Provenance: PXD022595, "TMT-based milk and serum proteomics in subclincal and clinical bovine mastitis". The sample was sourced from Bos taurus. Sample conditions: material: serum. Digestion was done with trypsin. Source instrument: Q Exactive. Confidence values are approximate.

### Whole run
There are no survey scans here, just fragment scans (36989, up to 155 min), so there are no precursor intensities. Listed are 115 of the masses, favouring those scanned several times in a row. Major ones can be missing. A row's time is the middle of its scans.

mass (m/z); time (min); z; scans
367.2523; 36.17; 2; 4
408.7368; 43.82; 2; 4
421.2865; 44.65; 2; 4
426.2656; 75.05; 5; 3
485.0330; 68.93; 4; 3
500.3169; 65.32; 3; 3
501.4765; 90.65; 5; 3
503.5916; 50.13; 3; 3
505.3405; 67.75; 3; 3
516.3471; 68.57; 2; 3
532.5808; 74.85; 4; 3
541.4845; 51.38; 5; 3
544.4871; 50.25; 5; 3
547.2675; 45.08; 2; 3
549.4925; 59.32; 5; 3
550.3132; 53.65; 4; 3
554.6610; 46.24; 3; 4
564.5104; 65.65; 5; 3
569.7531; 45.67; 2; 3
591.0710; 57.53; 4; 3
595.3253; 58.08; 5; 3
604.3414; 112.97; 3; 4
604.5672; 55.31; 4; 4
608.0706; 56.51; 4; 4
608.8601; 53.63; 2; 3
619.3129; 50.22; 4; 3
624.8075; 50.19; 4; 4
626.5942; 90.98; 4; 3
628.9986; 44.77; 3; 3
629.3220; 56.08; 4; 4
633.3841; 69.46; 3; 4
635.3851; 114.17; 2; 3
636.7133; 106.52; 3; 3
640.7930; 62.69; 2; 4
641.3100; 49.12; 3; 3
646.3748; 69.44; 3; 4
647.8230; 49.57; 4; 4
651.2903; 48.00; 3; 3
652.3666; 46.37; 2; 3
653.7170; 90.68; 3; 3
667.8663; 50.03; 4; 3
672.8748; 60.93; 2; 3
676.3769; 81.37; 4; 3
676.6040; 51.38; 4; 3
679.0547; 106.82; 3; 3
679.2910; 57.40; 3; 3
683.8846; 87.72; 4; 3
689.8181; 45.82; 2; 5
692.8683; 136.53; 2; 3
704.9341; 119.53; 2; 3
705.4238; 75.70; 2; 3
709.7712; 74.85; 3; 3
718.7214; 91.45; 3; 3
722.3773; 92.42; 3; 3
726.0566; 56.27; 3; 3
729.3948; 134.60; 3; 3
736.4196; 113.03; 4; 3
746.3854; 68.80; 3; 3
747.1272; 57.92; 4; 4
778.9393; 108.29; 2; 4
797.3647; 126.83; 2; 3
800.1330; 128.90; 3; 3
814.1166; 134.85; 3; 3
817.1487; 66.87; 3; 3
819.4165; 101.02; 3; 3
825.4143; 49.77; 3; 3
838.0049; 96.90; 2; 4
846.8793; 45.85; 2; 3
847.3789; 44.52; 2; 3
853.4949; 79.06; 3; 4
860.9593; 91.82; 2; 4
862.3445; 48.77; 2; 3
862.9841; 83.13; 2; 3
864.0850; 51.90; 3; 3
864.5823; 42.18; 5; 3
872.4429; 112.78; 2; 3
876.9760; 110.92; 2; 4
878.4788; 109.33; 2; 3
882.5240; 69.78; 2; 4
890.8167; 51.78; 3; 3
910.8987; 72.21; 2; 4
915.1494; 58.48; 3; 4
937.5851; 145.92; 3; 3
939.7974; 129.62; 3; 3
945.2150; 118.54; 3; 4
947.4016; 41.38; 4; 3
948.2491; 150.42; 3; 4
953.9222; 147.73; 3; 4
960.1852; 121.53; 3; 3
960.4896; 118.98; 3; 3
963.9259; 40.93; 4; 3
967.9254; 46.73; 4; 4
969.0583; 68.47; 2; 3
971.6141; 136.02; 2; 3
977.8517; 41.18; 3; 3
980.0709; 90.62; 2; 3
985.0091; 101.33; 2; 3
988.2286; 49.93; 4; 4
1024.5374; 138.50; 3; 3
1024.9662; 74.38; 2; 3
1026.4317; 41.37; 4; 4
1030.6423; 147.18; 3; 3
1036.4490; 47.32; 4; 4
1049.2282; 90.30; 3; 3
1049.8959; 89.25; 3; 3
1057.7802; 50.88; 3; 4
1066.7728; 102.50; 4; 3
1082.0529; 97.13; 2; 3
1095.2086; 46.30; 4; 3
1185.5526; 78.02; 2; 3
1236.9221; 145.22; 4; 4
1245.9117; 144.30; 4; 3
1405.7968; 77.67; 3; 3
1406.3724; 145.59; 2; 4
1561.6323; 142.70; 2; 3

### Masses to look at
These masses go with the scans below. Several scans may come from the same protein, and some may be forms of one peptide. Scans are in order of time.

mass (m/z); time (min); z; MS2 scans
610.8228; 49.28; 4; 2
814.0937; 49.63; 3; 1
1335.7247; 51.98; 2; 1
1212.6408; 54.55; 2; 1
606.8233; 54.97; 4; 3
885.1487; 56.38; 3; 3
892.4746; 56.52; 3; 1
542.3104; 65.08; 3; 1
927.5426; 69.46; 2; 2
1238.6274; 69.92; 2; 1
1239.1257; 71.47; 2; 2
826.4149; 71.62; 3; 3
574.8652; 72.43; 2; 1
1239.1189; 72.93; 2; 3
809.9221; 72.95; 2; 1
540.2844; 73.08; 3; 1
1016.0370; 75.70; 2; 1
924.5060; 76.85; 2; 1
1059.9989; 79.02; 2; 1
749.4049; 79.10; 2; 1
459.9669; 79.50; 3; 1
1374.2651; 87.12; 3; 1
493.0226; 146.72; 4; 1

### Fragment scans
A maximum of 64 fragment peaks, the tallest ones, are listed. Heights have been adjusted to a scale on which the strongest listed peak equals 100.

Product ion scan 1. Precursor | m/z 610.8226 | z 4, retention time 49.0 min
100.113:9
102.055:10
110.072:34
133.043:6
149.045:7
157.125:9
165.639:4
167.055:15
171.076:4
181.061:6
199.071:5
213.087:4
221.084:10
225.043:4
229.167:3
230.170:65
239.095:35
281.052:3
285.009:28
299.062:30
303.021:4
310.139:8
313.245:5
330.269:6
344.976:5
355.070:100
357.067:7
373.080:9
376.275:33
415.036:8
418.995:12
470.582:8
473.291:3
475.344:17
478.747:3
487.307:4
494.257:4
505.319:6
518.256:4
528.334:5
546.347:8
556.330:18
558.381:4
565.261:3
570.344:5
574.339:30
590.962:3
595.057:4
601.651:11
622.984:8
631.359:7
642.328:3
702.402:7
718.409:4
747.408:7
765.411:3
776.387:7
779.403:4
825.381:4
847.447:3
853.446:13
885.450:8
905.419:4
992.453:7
Candidate peptides:
* ESK[+229.1629]PPDSSK[+229.1629]DEC[+57.0215]M[+15.9949]VK[+229.1629] - 85%
Source protein: Serotransferrin (TF, Q29443)
Matched peaks:
whole tag: 230.170
y1: 376.275
b3: 574.339
b3-H2O: 556.330
y2: 475.344
y11-CH4SO²⁺: 853.446
a1: 102.055
a3: 546.347
int. PPD: 310.139
y12³⁺: 622.984
y11²⁺: 885.450
y9-CH4SO²⁺: 747.408
Imm-C(cam): 133.043
b2-H2O: 199.071
y9²⁺: 779.403
y3-CH4SO: 558.381
y4-CH4SO: 718.409
b10²⁺: 765.411

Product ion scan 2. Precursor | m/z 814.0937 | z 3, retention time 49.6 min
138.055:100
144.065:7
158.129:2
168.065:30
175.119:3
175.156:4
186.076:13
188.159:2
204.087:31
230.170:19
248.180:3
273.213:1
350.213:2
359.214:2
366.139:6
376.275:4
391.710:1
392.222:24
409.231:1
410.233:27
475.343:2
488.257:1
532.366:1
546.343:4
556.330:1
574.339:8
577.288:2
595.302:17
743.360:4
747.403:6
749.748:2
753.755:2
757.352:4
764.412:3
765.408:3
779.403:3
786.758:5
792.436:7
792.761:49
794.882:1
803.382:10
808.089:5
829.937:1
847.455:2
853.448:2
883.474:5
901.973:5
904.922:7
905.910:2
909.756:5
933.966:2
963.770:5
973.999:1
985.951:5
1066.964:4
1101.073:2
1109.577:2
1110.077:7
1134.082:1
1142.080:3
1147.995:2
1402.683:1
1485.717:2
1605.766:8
Same neutral mass as scan 1, in a different charge state. Shared peaks include that scan's b3, b10²⁺, y1, y2 and y9²⁺.
Candidate peptides:
* ESK[+229.1629]PPDSSK[+229.1629]DEC[+57.0215]M[+15.9949]VK[+229.1629] - 80%
Source protein: Serotransferrin (TF, Q29443), if the peptide is right
Matched peaks:
p-CH4SO³⁺: 792.761
whole tag: 230.170
b3: 574.339
y9-CH4SO²⁺: 747.403
y12-CH4SO²⁺: 901.973
p-H2O³⁺: 808.089
b6: 883.474
y1: 376.275
a3: 546.343
b10²⁺: 765.408
y9²⁺: 779.403
y12²⁺: 933.966
y5-CH4SO: 847.455
y2: 475.343
b3-H2O: 556.330
b11²⁺: 829.937
y4²⁺: 391.710

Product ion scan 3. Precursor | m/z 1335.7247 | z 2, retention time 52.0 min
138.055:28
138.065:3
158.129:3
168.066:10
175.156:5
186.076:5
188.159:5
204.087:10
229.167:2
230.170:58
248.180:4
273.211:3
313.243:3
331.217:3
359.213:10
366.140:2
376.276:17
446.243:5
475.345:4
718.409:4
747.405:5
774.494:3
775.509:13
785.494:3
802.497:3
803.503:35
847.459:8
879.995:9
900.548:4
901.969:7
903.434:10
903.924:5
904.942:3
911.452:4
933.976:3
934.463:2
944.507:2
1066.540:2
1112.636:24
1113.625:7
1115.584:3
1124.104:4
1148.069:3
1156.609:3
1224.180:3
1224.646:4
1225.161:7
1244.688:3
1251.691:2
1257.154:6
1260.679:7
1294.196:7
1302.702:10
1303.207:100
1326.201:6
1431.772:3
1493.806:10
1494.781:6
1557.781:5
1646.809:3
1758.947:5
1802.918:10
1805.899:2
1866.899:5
Candidate peptides:
* [+229.1629]-ESK[+229.1629]PPDSSK[+229.1629]DEC[+57.0215]M[+15.9949]VK[+229.1629] via the M+1 peak - 99%
Source protein: Serotransferrin (TF, Q29443)
Matched peaks:
whole tag: 230.170
b3: 803.503
b6: 1112.636
y1: 376.276
a3: 775.509
b1: 359.213
y9-CH4SO: 1493.806
b10²⁺: 879.995
y5-CH4SO: 847.459
y12-CH4SO²⁺: 901.969
p-H2O²⁺: 1326.201
y9: 1557.781
b2: 446.243
y2: 475.345
y5: 911.452
b4: 900.548
y4-CH4SO: 718.409
b3-H2O: 785.494
a1: 331.217
y12²⁺: 933.976
b11²⁺: 944.507

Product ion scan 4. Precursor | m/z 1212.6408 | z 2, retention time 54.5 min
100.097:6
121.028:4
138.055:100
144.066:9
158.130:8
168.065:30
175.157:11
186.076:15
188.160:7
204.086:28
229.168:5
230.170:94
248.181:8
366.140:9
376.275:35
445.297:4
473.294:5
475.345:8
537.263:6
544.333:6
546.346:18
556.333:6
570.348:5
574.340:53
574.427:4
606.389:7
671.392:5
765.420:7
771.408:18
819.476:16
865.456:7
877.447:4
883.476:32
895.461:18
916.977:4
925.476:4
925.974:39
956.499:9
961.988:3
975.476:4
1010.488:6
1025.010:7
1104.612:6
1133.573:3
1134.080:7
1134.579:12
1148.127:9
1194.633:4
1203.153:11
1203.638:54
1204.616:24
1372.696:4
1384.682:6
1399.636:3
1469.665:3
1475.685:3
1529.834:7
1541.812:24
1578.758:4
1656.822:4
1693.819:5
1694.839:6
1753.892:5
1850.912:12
Against scan 1, this peptide measures about 15.99 Da lighter. Shared peaks include that scan's b3, b10²⁺, y1 and y2. Moved by the same mass, divided by the ion's charge: scan 1's y9²⁺ to 771.408, y11²⁺ to 877.447.
Candidate peptides:
* ESK[+229.1629]PPDSSK[+229.1629]DEC[+57.0215]MVK[+229.1629] - 99%
Source protein: Serotransferrin (TF, Q29443)
Matched peaks:
whole tag: 230.170
p-H2O²⁺: 1203.638
b3: 574.340
y12²⁺: 925.974
y1: 376.275
b6: 883.476
y9: 1541.812
y9²⁺: 771.408
a3: 546.346
y5: 895.461
y14²⁺: 1148.127
y2: 475.345
b10²⁺: 765.420
y3: 606.389
b6-H2O: 865.456
b14²⁺: 1025.010
b10: 1529.834
y13²⁺: 1104.612
b3-H2O: 556.333
y6: 1010.488
b4: 671.392
int. K[+229.1629]D: 473.294
y11: 1753.892
b13²⁺: 975.476
y12-H2O²⁺: 916.977
y11²⁺: 877.447
y10: 1656.822
int. SK[+229.1629]: 445.297

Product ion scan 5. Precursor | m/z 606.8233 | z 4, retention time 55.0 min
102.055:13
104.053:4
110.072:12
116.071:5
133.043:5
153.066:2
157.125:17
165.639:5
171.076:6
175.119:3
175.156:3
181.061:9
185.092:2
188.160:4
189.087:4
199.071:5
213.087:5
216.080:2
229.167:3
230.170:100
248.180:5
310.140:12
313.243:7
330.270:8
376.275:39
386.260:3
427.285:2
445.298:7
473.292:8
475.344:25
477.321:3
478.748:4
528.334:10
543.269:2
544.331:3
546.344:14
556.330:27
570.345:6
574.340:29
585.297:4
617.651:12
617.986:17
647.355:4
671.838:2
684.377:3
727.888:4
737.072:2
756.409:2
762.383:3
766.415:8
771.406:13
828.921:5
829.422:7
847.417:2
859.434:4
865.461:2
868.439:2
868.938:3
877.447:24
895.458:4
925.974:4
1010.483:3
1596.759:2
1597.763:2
Same neutral mass as scan 4, at another charge and at about the same time. Recurring here: that scan's b3, y1, y2, y5, y6, y9²⁺, y11²⁺ and y12²⁺.
Candidate peptides:
* ESK[+229.1629]PPDSSK[+229.1629]DEC[+57.0215]MVK[+229.1629] - 99%
Source protein: Serotransferrin (TF, Q29443)
Matched peaks:
whole tag: 230.170
y1: 376.275
b3: 574.340
b3-H2O: 556.330
y2: 475.344
y11²⁺: 877.447
y12³⁺+i: 617.986
a3: 546.344
y9²⁺: 771.406
a1: 102.055
y12³⁺: 617.651
int. PPD: 310.140
int. K[+229.1629]D: 473.292
y4: 766.415
int. SK[+229.1629]: 445.298
y10²⁺+i: 829.422
y10²⁺: 828.921
b2-H2O: 199.071
int. PD: 213.087
Imm-C(cam): 133.043
int. PDSSK[+229.1629]D: 859.434
y12²⁺: 925.974
y5: 895.458
a2: 189.087
y8²⁺: 727.888
y11³⁺: 585.297
Imm-M: 104.053
int. DSSK[+229.1629]: 647.355
y11-NH3²⁺: 868.938
y7²⁺: 684.377
y6: 1010.483
int. SK[+229.1629]-H2O: 427.285
int. PD-CO: 185.092
b10-H2O²⁺: 756.409
y11-H2O²⁺: 868.439
b6-H2O: 865.461

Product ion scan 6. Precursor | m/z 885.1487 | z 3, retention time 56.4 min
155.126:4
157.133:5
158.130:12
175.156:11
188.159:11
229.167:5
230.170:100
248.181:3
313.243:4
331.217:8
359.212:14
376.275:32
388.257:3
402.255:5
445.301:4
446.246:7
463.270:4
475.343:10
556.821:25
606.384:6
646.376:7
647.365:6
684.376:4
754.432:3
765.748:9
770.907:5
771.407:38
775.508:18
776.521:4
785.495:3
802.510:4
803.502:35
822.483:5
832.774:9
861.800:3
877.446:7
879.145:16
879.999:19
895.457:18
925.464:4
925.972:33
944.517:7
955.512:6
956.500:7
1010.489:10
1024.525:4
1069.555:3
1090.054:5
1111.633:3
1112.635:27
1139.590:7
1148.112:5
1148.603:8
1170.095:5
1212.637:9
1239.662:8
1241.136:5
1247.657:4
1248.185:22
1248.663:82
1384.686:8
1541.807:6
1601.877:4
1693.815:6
Against scan 4, this peptide measures about 229.16 Da heavier. Recurring here: that scan's y3, y5, y6, y9, y9²⁺, y11²⁺, y12²⁺ and y14²⁺. Moved by the same mass, divided by the ion's charge: scan 4's b3 to 803.502, b6 to 1112.635, b10²⁺ to 879.999, b13²⁺ to 1090.054, b14²⁺ to 1139.590.
Candidate peptides:
* [+229.1629]-ESK[+229.1629]PPDSSK[+229.1629]DEC[+57.0215]MVK[+229.1629] - 99%
Source protein: Serotransferrin (TF, Q29443)
Matched peaks:
whole tag: 230.170
y9²⁺: 771.407
b3: 803.502
y12²⁺: 925.972
y1: 376.275
b6: 1112.635
b6²⁺: 556.821
b10²⁺: 879.999
y5: 895.457
a3: 775.508
p-H2O³⁺: 879.145
b1: 359.212
y6: 1010.489
y2: 475.343
y14³⁺: 765.748
a1: 331.217
b14²⁺: 1139.590
y11²⁺: 877.446
b2: 446.246
b11²⁺: 944.517
y9: 1541.807
y3: 606.384
b13²⁺: 1090.054
b3²⁺: 402.255
b9²⁺: 822.483
y14²⁺: 1148.112
y7²⁺: 684.376
b12²⁺: 1024.525
b3-H2O: 785.495

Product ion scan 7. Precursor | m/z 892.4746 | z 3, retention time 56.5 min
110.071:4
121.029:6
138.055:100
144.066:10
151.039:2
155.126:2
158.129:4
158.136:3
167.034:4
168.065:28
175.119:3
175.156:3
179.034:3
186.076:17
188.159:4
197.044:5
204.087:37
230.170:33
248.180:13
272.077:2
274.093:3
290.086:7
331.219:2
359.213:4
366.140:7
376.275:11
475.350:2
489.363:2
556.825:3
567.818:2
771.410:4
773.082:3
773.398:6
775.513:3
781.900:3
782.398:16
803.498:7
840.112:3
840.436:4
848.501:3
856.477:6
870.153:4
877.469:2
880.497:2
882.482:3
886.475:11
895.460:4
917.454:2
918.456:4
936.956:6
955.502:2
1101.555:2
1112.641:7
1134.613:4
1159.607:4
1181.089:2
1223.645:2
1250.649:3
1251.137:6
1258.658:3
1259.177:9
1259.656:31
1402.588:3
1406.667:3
Relative to scan 6, the neutral mass is about 21.98 Da heavier. Recurring here: scan 6's b1, b3, b6, b6²⁺, y1 and y2. Shifted by that mass, divided by the ion's charge: scan 6's b11²⁺ to 955.502, y5 to 917.454, y9²⁺ to 782.398, y12²⁺ to 936.956.
Candidate peptides:
* [+229.1629]-ESK[+229.1629]PPDSSK[+229.1629]DEC[+57.0215]MVK[+229.1629] and a sodium ion in place of a proton (+21.982 Da), position not fixed by the fragments - 90%
Source protein: Serotransferrin (TF, Q29443)
Matched peaks:
whole tag: 230.170
y9²⁺: 782.398
p-H2O³⁺: 886.475
y1: 376.275
b3: 803.498
b6: 1112.641
y12²⁺: 936.956
y9-H2O²⁺: 773.398
b1: 359.213
b6²⁺: 556.825
a3: 775.513
y2: 475.350
b11²⁺: 955.502
a1: 331.219
y5: 917.454

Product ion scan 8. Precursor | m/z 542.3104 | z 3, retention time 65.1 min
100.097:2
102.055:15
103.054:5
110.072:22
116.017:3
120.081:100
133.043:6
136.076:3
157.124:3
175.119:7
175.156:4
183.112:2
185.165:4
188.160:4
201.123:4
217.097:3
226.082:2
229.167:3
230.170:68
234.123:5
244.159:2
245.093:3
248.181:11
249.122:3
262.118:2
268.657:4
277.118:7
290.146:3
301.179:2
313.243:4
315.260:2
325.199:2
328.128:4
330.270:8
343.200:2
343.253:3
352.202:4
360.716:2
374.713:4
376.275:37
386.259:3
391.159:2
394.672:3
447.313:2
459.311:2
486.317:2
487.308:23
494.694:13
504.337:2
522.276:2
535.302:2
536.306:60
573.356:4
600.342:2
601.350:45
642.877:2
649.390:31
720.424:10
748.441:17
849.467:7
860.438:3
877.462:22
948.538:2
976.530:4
Candidate peptides:
* K[+229.1629]ENFEVLC[+57.0215]K[+229.1629] - 85%
Source protein: Serotransferrin (TF, Q29443)
Matched peaks:
Imm-F: 120.081
whole tag: 230.170
y2: 536.306
b3: 601.350
y1: 376.275
y3: 649.390
b2: 487.308
b5: 877.462
Imm-E: 102.055
a1: 330.270
a5: 849.467
int. FE: 277.118
Imm-C(cam): 133.043
int. NF-CO: 234.123
a3: 573.356
b4²⁺: 374.713
y2²⁺: 268.657
b6: 976.530
int. FE-CO: 249.122
b5-NH3: 860.438
int. NF: 262.118
y3²⁺: 325.199
a6: 948.538
b2²⁺: 244.159
int. ENF: 391.159
b3²⁺: 301.179
a2: 459.311

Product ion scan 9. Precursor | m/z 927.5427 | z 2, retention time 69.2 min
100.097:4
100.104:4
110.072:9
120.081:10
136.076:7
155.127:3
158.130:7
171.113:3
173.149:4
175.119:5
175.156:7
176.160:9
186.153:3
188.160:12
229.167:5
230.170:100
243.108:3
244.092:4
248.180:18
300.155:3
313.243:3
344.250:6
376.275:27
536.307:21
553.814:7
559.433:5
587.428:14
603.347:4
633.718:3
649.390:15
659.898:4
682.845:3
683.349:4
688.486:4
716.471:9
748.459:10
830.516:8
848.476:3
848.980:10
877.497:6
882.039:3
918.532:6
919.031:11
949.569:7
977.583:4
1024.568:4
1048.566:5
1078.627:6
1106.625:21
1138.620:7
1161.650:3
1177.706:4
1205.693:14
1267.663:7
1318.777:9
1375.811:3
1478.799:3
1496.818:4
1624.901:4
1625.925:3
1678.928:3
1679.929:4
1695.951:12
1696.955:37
Compared with scan 8, the neutral mass is about 229.16 Da heavier. The peaks in common include scan 8's y1, y2 and y3. Shifted by that mass: that scan's b2 to 716.471, b3 to 830.516, b5 to 1106.625, b6 to 1205.693.
Candidate peptides:
* [+229.1629]-K[+229.1629]ENFEVLC[+57.0215]K[+229.1629] - 99%
Source protein: Serotransferrin (TF, Q29443)
Matched peaks:
whole tag: 230.170
y1: 376.275
y2: 536.307
b5: 1106.625
y3: 649.390
b1: 587.428
b6: 1205.693
p-NH3²⁺: 919.031
y4: 748.459
Imm-F: 120.081
b2: 716.471
b7: 1318.777
b3: 830.516
y7: 1138.620
b5²⁺: 553.814
y8: 1267.663
a5: 1078.627
y5: 877.497
p-H2O²⁺: 918.532
a1: 559.433
b4: 977.583
y6: 1024.568
b7²⁺: 659.898
b6²⁺: 603.347
a6: 1177.706
int. EN: 244.092
b8: 1478.799

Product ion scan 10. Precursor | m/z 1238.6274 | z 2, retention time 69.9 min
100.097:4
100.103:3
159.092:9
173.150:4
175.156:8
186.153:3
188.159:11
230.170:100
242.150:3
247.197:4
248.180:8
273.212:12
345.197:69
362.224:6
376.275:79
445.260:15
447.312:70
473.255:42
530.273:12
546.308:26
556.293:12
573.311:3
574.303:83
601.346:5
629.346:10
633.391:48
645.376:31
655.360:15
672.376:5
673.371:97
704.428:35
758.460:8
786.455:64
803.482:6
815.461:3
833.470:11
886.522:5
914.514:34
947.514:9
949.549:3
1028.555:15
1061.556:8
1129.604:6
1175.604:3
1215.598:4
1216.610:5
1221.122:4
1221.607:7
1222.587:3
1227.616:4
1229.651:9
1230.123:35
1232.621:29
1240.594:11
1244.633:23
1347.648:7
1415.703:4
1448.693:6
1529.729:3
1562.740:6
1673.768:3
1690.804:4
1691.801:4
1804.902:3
Candidate peptides:
* [+229.1629]-DQTVIQNTDGNNNEAWAK[+229.1629] - 99%
Source protein: Serotransferrin (TF, Q29443)
Matched peaks:
whole tag: 230.170
b4: 673.371
b3: 574.303
y1: 376.275
y2: 447.312
b1: 345.197
b5: 786.455
y3: 633.391
b2: 473.255
p-NH3²⁺: 1230.123
y4: 704.428
b6: 914.514
a4: 645.376
y9: 1232.621
a3: 546.308
b9: 1244.633
b7: 1028.555
a2: 445.260
b4-H2O: 655.360
b3-H2O: 556.293
y5: 833.470
y6: 947.514
Imm-W: 159.092
y7: 1061.556
a5: 758.460
y10: 1347.648
y12: 1562.740
y11: 1448.693
b8: 1129.604
a6: 886.522
y9-NH3+i: 1216.610
y13+i: 1691.801
y9-NH3: 1215.598
b11: 1415.703
y13: 1690.804
y13-NH3: 1673.768
y8: 1175.604
y5-H2O: 815.461
int. IQ: 242.150
b12: 1529.729

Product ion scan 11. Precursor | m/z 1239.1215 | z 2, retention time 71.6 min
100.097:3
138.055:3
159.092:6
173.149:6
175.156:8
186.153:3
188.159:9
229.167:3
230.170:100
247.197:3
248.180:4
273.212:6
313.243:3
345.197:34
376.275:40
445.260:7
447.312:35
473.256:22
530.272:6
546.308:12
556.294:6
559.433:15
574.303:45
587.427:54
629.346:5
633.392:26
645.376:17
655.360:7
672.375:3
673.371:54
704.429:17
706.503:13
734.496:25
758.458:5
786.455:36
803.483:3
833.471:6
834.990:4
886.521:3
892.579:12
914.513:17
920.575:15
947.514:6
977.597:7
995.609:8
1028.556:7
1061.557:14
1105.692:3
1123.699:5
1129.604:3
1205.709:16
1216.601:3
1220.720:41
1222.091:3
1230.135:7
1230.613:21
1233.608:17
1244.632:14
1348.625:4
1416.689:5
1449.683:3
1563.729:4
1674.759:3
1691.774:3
Relative to scan 10, this peptide measures about 0.99 Da heavier. The peaks in common include that scan's b9, y1, y2, y3, y4, y5, y6 and y7. Moved by the same mass: scan 10's b11 to 1416.689, y9 to 1233.608, y10 to 1348.625, y11 to 1449.683, y12 to 1563.729.
Candidate peptides:
* [+229.1629]-DQTVIQNTDGN[+0.9840]NNEAWAK[+229.1629] - 98%
Source protein: Serotransferrin (TF, Q29443)
Matched peaks:
whole tag: 230.170
b4: 673.371
b3: 574.303
y1: 376.275
b5: 786.455
y2: 447.312
b1: 345.197
y3: 633.392
b2: 473.256
p-NH3²⁺: 1230.613
y9: 1233.608
y4: 704.429
a4: 645.376
b6: 914.513
b9: 1244.632
y7: 1061.557
a3: 546.308
b7: 1028.556
b4-H2O: 655.360
a2: 445.260
y6: 947.514
y5: 833.471
b3-H2O: 556.294
Imm-W: 159.092
b11: 1416.689
a5: 758.458
y12: 1563.729
y10: 1348.625
b8: 1129.604
y11: 1449.683
a6: 886.521
y13: 1691.774
y13-NH3: 1674.759

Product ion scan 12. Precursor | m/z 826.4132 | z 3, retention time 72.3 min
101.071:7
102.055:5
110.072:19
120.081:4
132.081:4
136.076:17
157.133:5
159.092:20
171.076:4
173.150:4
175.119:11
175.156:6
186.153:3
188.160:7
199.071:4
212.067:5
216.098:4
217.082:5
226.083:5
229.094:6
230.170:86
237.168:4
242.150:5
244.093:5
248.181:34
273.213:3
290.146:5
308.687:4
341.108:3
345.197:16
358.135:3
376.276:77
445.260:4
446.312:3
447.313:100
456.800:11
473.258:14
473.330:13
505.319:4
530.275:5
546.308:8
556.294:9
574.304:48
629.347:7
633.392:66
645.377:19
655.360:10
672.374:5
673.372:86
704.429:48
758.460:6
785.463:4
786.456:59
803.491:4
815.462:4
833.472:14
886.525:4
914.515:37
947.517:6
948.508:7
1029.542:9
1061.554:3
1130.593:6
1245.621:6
The same neutral mass as scan 11, at another charge. A modification may sit on another residue here, which would move the fragments between the two sites. Shared peaks include scan 11's b6, y1, y2, y3, y4, y5, y6 and y7.
Candidate peptides:
* [+229.1629]-DQTVIQN[+0.9840]TDGNNNEAWAK[+229.1629] - 99%
Source protein: Serotransferrin (TF, Q29443)
Matched peaks:
y2: 447.313
whole tag: 230.170
b4: 673.372
y1: 376.276
y3: 633.392
b5: 786.456
b3: 574.304
y4: 704.429
b6: 914.515
Imm-W: 159.092
a4: 645.377
b1: 345.197
b2: 473.258
y5: 833.472
b4-H2O: 655.360
b3-H2O: 556.294
b7: 1029.542
a3: 546.308
Imm-Q: 101.071
int. NN: 229.094
b9: 1245.621
a5: 758.460
b8: 1130.593
y6: 947.517
int. QN[+0.9840]: 244.093
int. IQ: 242.150
int. N[+0.9840]T: 217.082
Imm-E: 102.055
y5-H2O: 815.462
a2: 445.260
y3-NH3²⁺: 308.687
int. QN[+0.9840]-CO: 216.098
a6: 886.525
int. N[+0.9840]T-H2O: 199.071
int. NNE: 358.135
y7: 1061.554

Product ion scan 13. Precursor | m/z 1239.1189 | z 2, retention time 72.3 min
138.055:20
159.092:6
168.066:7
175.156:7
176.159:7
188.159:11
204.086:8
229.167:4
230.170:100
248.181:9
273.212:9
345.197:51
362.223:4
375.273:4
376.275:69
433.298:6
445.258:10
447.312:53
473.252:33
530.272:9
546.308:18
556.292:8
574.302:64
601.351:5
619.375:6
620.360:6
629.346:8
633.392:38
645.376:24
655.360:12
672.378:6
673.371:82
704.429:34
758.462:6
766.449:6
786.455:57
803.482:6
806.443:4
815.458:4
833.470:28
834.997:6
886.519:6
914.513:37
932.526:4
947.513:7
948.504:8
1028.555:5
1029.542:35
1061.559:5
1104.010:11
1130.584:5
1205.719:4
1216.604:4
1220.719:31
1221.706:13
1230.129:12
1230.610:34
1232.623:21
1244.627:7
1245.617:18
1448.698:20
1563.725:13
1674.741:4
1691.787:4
Same precursor as scan 11. A modification may sit on another residue here, which would move the fragments between the two sites. Recurring here: that scan's y2, y3, y4, y5, y6, y7, y12 and y13.
Candidate peptides:
* [+229.1629]-DQTVIQN[+0.9840]TDGNNNEAWAK[+229.1629] - 99%
Source protein: Serotransferrin (TF, Q29443)
Matched peaks:
whole tag: 230.170
b4: 673.371
y1: 376.275
b3: 574.302
b5: 786.455
y2: 447.312
b1: 345.197
y3: 633.392
b6: 914.513
b7: 1029.542
p-NH3²⁺: 1230.610
y4: 704.429
b2: 473.252
y5: 833.470
a4: 645.376
y9: 1232.623
y11: 1448.698
b9: 1245.617
a3: 546.308
y12: 1563.725
b4-H2O: 655.360
a2: 445.258
b3-H2O: 556.292
y6: 947.513
Imm-W: 159.092
a5: 758.462
a6: 886.519
y7: 1061.559
b8: 1130.584
y13-NH3: 1674.741
y13: 1691.787
y5-H2O: 815.458

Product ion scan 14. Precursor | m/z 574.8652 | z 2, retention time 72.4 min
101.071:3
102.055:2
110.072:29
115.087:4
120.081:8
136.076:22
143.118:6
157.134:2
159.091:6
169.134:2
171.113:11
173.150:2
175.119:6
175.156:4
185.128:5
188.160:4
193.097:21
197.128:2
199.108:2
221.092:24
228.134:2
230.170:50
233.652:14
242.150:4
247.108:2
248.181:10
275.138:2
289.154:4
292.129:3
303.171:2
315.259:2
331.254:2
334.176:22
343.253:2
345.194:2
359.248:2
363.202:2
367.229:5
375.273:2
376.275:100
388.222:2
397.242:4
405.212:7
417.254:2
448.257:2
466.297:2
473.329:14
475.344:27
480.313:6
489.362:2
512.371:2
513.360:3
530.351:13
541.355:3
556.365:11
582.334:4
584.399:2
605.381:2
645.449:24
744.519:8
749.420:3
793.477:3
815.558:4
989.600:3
Candidate peptides:
* GYLAVAVVK[+229.1629] - 99%
Source protein: Serotransferrin (TF, Q29443) (or a close relative)
Matched peaks:
y1: 376.275
whole tag: 230.170
y2: 475.344
y4: 645.449
b2: 221.092
b3: 334.176
Imm-Y: 136.076
a2: 193.097
int. AV: 171.113
y5: 744.519
b4: 405.212
int. AV-CO: 143.118
int. LA: 185.128
int. AVA: 242.150
y6: 815.558
int. LA-CO: 157.134
y1-NH3: 359.248

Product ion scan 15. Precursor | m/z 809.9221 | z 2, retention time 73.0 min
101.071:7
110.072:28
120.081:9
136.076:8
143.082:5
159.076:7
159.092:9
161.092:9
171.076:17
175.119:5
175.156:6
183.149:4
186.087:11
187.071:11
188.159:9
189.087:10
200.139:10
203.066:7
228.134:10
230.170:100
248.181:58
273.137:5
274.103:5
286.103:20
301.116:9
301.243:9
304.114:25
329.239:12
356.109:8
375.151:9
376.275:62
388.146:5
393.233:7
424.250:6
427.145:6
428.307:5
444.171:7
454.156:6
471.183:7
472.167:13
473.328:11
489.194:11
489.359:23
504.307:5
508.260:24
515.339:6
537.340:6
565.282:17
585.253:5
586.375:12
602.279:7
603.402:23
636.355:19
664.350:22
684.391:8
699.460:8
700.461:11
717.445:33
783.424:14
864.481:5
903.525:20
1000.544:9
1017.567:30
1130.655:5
Candidate peptides:
* TSDANINWNNLK[+229.1629] - 99%
Source protein: Serotransferrin (TF, Q29443)
Matched peaks:
whole tag: 230.170
y1: 376.275
y4: 717.445
y6: 1017.567
b3: 304.114
y3: 603.402
y2: 489.359
y5: 903.525
b3-H2O: 286.103
b2-H2O: 171.076
b5-NH3: 472.167
y3-NH3: 586.375
int. AN: 186.087
b5: 489.194
int. DA: 187.071
b2: 189.087
int. NI-CO: 200.139
int. NI: 228.134
Imm-W: 159.092
a2: 161.092
b4: 375.151
y6-NH3: 1000.544
int. DAN: 301.116
b6: 602.279
int. SD: 203.066
b5-H2O: 471.183
int. DA-CO: 159.076
y7: 1130.655
int. SDAN: 388.146
int. SDA: 274.103
b6-NH3: 585.253

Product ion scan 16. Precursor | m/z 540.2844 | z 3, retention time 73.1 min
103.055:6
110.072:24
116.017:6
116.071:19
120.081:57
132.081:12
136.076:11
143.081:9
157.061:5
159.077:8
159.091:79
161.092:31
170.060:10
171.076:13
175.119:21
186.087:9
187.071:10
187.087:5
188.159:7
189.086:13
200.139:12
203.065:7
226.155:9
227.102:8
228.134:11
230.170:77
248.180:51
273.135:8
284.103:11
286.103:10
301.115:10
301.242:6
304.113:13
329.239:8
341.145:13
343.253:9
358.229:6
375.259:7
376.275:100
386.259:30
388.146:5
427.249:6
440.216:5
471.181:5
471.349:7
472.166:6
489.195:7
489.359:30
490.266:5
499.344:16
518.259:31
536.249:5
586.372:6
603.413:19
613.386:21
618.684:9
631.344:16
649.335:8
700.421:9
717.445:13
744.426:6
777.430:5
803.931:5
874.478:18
Same neutral mass as scan 15, at another charge and at about the same time. Recurring here: that scan's b2, b3, b5, y1, y2 and y4.
Candidate peptides:
* TSDANINWNNLK[+229.1629] - 99%
Source protein: Serotransferrin (TF, Q29443)
Matched peaks:
y1: 376.275
Imm-W: 159.091
whole tag: 230.170
a2: 161.092
y2: 489.359
b2-H2O: 171.076
y4: 717.445
b2: 189.086
b3: 304.113
b3-H2O: 286.103
int. DAN: 301.115
y4-NH3: 700.421
y2-H2O: 471.349
b5: 489.195
y3-NH3: 586.372
b5-NH3: 472.166
int. SDAN: 388.146
b5-H2O: 471.181

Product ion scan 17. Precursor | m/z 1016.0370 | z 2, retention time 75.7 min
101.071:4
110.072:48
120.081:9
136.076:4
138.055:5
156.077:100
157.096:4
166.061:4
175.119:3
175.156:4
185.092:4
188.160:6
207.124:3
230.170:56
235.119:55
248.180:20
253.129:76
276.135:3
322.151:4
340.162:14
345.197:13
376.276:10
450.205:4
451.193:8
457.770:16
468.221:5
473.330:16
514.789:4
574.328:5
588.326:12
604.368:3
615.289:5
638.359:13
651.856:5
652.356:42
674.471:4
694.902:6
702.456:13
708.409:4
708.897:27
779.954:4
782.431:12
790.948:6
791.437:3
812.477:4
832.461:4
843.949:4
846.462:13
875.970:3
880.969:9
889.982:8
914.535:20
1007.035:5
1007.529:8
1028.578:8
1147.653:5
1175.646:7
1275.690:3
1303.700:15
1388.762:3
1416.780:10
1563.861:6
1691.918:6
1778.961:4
Candidate peptides:
* [+229.1629]-DK[+229.1629]PDNFQLFQSPH - 99%
Source protein: Serotransferrin (TF, Q29443)
Matched peaks:
y1: 156.077
y2: 253.129
whole tag: 230.170
y2-H2O: 235.119
Imm-H: 110.072
b7²⁺: 652.356
b8²⁺: 708.897
b4: 914.535
b7: 1303.700
y3: 340.162
b1: 345.197
b2: 702.456
b10²⁺: 846.462
b6²⁺: 588.326
b9²⁺: 782.431
b8: 1416.780
Imm-F: 120.081
b11-H2O²⁺: 880.969
p-NH3²⁺: 1007.529
y4-NH3: 451.193
b11²⁺: 889.982
b5: 1028.578
b6: 1175.646
b10: 1691.918
b9: 1563.861
a6: 1147.653
y5: 615.289
p-H2O²⁺: 1007.035
y4: 468.221
Imm-Q: 101.071
y3-H2O: 322.151
b11: 1778.961
y4-H2O: 450.205
int. SP: 185.092
int. SP-CO: 157.096
y12²⁺: 843.949
int. FQ: 276.135

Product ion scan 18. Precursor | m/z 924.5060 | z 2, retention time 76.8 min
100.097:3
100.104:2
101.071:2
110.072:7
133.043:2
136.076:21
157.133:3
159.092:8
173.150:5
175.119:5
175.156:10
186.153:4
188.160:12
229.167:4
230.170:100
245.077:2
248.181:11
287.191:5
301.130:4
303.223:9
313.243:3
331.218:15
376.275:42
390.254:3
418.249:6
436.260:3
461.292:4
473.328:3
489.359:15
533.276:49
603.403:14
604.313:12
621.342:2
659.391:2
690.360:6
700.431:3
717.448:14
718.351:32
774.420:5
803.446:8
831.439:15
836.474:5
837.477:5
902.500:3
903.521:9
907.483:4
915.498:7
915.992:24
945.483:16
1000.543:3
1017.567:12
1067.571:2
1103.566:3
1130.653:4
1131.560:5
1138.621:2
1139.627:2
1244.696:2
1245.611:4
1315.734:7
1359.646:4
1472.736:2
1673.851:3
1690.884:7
Compared with scan 16, this peptide measures about 229.17 Da heavier. Shared peaks include that scan's y1, y2 and y4. Moved by the same mass: that scan's b2 to 418.249, b3 to 533.276, b5 to 718.351.
Candidate peptides:
* [+229.1629]-TSDANINWNNLK[+229.1629] - 99%
Source protein: Serotransferrin (TF, Q29443)
Matched peaks:
whole tag: 230.170
b3: 533.276
y1: 376.275
b5: 718.351
p-NH3²⁺: 915.992
b7: 945.483
b6: 831.439
b1: 331.218
y2: 489.359
y3: 603.403
y4: 717.448
y6: 1017.567
b4: 604.313
a1: 303.223
y5: 903.521
Imm-W: 159.092
a6: 803.446
y9: 1315.734
p-H2O²⁺: 915.498
a5: 690.360
b2: 418.249
b8: 1131.560
y7: 1130.653
int. NW: 301.130
b9: 1245.611
b10: 1359.646
a2: 390.254
a8: 1103.566
y6-NH3: 1000.543
y8: 1244.696
b11: 1472.736

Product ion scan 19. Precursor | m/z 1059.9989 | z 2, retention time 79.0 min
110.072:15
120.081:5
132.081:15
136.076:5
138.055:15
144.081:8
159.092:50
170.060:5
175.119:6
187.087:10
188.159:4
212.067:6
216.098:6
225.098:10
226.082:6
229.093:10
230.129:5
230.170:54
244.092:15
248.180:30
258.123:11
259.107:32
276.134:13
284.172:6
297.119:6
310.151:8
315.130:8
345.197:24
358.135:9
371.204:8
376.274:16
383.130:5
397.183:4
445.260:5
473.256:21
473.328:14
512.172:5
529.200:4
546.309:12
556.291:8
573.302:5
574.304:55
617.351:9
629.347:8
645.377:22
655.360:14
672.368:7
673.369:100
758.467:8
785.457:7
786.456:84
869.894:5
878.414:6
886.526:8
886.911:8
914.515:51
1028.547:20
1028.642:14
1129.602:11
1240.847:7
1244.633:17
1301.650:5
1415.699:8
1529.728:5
Compared with scan 10, the neutral mass is about 357.26 Da lighter. Recurring here: that scan's b4, b5, b6, b7, b8, b9, b11 and b12. Moved by the same mass: scan 10's y3 to 276.134 (y2 here).
Candidate peptides:
* [+229.1629]-DQTVIQNTDGNNNEAWA - 99%
Source protein: Serotransferrin (TF, Q29443)
Matched peaks:
b4: 673.369
b5: 786.456
b3: 574.304
whole tag: 230.170
b6: 914.515
Imm-W: 159.092
b1: 345.197
a4: 645.377
b2: 473.256
b7: 1028.547
b9: 1244.633
int. NE: 244.092
b4-H2O: 655.360
y2: 276.134
a3: 546.309
y2-H2O: 258.123
b8: 1129.602
int. NN: 229.093
int. NNE: 358.135
b11: 1415.699
b3-H2O: 556.291
int. NEA: 315.130
int. NE-H2O: 226.082
int. NEA-H2O: 297.119
int. NT: 216.098
b10: 1301.650
a2: 445.260
b12: 1529.728

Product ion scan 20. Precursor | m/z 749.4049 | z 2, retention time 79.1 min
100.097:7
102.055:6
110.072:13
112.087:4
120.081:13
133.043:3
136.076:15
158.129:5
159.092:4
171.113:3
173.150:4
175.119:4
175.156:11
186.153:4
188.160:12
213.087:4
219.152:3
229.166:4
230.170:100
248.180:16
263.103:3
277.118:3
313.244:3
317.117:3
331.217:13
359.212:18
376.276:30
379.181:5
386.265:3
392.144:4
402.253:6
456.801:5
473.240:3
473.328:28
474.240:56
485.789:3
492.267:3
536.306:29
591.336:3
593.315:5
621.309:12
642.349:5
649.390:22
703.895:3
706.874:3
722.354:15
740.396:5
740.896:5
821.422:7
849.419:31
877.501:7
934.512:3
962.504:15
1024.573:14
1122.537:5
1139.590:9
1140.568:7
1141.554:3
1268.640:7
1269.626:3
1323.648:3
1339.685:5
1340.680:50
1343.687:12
Compared with scan 8, the neutral mass is about 127.11 Da lighter. The peaks in common include that scan's y1, y2 and y3. Shifted by that mass: that scan's b3 to 474.240 (b2 here), b6 to 849.419 (b5 here).
Candidate peptides:
* [+229.1629]-EN[+0.9840]FEVLC[+57.0215]K[+229.1629] - 99%
Source protein: Serotransferrin (TF, Q29443)
Matched peaks:
whole tag: 230.170
b2: 474.240
b5: 849.419
y1: 376.276
y2: 536.306
y3: 649.390
b1: 359.212
b6: 962.504
y6: 1024.573
a1: 331.217
Imm-F: 120.081
b3: 621.309
y7: 1139.590
y5: 877.501
a5: 821.422
Imm-E: 102.055
b7: 1122.537
p-NH3²⁺: 740.896
a3: 593.315
p-H2O²⁺: 740.396
int. N[+0.9840]FE: 392.144
Imm-C(cam): 133.043
a6: 934.512
int. FE: 277.118
int. N[+0.9840]F: 263.103

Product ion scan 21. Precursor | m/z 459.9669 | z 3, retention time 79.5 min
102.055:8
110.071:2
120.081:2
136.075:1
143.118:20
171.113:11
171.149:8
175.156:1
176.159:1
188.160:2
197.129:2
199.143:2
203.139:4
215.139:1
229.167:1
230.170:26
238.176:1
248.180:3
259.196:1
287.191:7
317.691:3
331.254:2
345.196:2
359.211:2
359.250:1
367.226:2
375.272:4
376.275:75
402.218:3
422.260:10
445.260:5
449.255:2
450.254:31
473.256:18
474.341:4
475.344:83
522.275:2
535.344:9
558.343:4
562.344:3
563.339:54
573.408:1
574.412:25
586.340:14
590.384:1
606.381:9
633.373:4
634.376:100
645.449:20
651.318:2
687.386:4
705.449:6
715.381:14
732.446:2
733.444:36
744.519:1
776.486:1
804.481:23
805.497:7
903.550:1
Relative to scan 14, this peptide measures about 229.16 Da heavier. Recurring here: that scan's y1, y2, y4 and y5. Shifted by that mass: scan 14's b2 to 450.254, b3 to 563.339, b4 to 634.376.
Candidate peptides:
* [+229.1629]-GYLAVAVVK[+229.1629] - 99%
Source protein: Serotransferrin (TF, Q29443) (or a close relative)
Matched peaks:
b4: 634.376
y2: 475.344
y1: 376.275
b3: 563.339
b5: 733.444
b2: 450.254
whole tag: 230.170
y3: 574.412
b6: 804.481
int. AV-CO: 143.118
y4: 645.449
int. AV: 171.113
a2: 422.260
a3: 535.344
a4: 606.381
int. VV-CO: 171.149
b1: 287.191
a5: 705.449
int. VV: 199.143
b7: 903.550
a6: 776.486
Imm-Y: 136.075
y5: 744.519
y1-NH3: 359.250
y2²⁺: 238.176
a1: 259.196

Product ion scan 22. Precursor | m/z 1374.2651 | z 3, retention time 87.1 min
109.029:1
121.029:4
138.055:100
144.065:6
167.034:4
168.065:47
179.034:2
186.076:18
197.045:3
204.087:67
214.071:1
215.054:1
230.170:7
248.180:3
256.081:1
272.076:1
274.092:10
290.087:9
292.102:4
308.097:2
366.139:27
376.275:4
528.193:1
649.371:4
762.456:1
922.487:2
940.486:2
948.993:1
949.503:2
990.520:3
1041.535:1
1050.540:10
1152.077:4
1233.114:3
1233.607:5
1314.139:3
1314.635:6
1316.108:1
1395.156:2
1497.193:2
Candidate peptides:
* [+229.1629]-NSSLC[+57.0215]ALC[+57.0215]IGSEK[+229.1629], glycosylated (about 2223 Da of glycan, composition uncertain), taking the precursor as the M+1 isotope peak - 90%
Source protein: Serotransferrin (TF, Q29443)
Matched peaks:
HexNAc fragment oxonium: 138.055
HexNAc oxonium: 204.087
HexNAc-2H2O oxonium: 168.065
HexHexNAc oxonium: 366.139
HexNAc-H2O oxonium: 186.076
Y1²⁺: 1050.540
whole tag: 230.170
HexNAc fragment oxonium: 144.065
Y4²⁺+i: 1314.635
Y3²⁺+i: 1233.607
Y2²⁺: 1152.077
y1: 376.275
y4: 649.371
Y4²⁺: 1314.139
Y3²⁺: 1233.114
y6: 922.487
Y5²⁺: 1395.156
Y0²⁺+i: 949.503
Y0²⁺: 948.993
Hex2HexNAc oxonium: 528.193
y5: 762.456

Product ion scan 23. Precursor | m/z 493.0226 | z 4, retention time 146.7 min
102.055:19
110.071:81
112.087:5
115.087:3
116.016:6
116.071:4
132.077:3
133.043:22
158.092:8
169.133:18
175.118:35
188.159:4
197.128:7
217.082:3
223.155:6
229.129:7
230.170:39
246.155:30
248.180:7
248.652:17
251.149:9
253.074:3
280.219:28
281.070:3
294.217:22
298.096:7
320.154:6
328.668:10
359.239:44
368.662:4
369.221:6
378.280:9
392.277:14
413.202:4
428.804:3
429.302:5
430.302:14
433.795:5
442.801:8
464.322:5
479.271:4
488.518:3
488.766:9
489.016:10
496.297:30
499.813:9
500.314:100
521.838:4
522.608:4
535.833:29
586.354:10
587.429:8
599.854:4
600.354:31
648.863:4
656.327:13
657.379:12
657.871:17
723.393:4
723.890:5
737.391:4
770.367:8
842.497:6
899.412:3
Candidate peptides:
* [+229.1629]-K[+229.1629]PVTDAENC[+57.0215]HLAR - 99%
Source protein: Serotransferrin (TF, Q29443)
Matched peaks:
b5²⁺: 500.314
Imm-H: 110.071
y3: 359.239
whole tag: 230.170
y1: 175.118
b7²⁺: 600.354
y4: 496.297
y2: 246.155
b6²⁺: 535.833
Imm-C(cam): 133.043
b1²⁺: 294.217
Imm-E: 102.055
int. PV-CO: 169.133
y4²⁺: 248.652
b3²⁺: 392.277
y5: 656.327
b8²⁺: 657.379
y5²⁺: 328.668
p-NH3⁴⁺+i: 489.016
p-NH3⁴⁺: 488.766
int. HL: 251.149
b1: 587.429
y6: 770.367
y1-NH3: 158.092
b4²⁺: 442.801
int. PV: 197.128
int. C[+57.0215]H: 298.096
y2-NH3: 229.129
y5-NH3²⁺: 320.154
int. HL-CO: 223.155
b4-H2O²⁺: 433.795
Imm-R-NH3: 112.087
b8-NH3²⁺: 648.863
int. PVTD: 413.202
b9²⁺: 737.391
y4-NH3: 479.271
p-H2O⁴⁺: 488.518
int. TD: 217.082
y7: 899.412

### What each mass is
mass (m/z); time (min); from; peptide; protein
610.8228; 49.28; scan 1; ESK[+229.1629]PPDSSK[+229.1629]DEC[+57.0215]M[+15.9949]VK[+229.1629]; TF
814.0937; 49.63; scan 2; ESK[+229.1629]PPDSSK[+229.1629]DEC[+57.0215]M[+15.9949]VK[+229.1629] (uncertain); TF, if the peptide is right
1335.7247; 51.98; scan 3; [+229.1629]-ESK[+229.1629]PPDSSK[+229.1629]DEC[+57.0215]M[+15.9949]VK[+229.1629] via the M+1 peak; TF
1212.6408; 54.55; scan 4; ESK[+229.1629]PPDSSK[+229.1629]DEC[+57.0215]MVK[+229.1629]; TF
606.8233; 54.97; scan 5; ESK[+229.1629]PPDSSK[+229.1629]DEC[+57.0215]MVK[+229.1629]; TF
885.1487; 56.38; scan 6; [+229.1629]-ESK[+229.1629]PPDSSK[+229.1629]DEC[+57.0215]MVK[+229.1629]; TF
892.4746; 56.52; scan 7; [+229.1629]-ESK[+229.1629]PPDSSK[+229.1629]DEC[+57.0215]MVK[+229.1629] with a sodium ion in place of a proton (+21.982 Da); the site is not settled; TF
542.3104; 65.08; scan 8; K[+229.1629]ENFEVLC[+57.0215]K[+229.1629]; TF
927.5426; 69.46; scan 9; [+229.1629]-K[+229.1629]ENFEVLC[+57.0215]K[+229.1629]; TF
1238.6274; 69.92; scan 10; [+229.1629]-DQTVIQNTDGNNNEAWAK[+229.1629]; TF
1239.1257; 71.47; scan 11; [+229.1629]-DQTVIQNTDGN[+0.9840]NNEAWAK[+229.1629]; TF
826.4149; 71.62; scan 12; [+229.1629]-DQTVIQN[+0.9840]TDGNNNEAWAK[+229.1629]; TF
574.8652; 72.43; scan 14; GYLAVAVVK[+229.1629]; TF (or a close relative)
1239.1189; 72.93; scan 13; [+229.1629]-DQTVIQN[+0.9840]TDGNNNEAWAK[+229.1629]; TF
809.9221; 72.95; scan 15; TSDANINWNNLK[+229.1629]; TF
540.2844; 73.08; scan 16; TSDANINWNNLK[+229.1629]; TF
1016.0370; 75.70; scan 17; [+229.1629]-DK[+229.1629]PDNFQLFQSPH; TF
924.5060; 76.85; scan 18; [+229.1629]-TSDANINWNNLK[+229.1629]; TF
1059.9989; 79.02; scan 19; [+229.1629]-DQTVIQNTDGNNNEAWA; TF
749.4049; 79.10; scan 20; [+229.1629]-EN[+0.9840]FEVLC[+57.0215]K[+229.1629]; TF
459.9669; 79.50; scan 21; [+229.1629]-GYLAVAVVK[+229.1629]; TF (or a close relative)
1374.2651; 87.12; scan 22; [+229.1629]-NSSLC[+57.0215]ALC[+57.0215]IGSEK[+229.1629] carrying about 2223 Da of N-glycan of unsettled composition, taking the precursor as the M+1 isotope peak; TF
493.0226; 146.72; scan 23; [+229.1629]-K[+229.1629]PVTDAENC[+57.0215]HLAR; TF

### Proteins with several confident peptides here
- Scans 1, 3, 4, 5, 6, 7, 8, 9, 10, 11, 12, 13, 14, 15, 16, 17, 18, 19, 20, 21, 22 and 23: 10 peptides of Serotransferrin (TF, Q29443). These scans cover residues 300-312, 351-365, 448-468, 514-526, 561-578, 582-590 and 595-607 of its 704 residues. 1 of the peptides could also come from a close relative. Scan 2 may belong here too.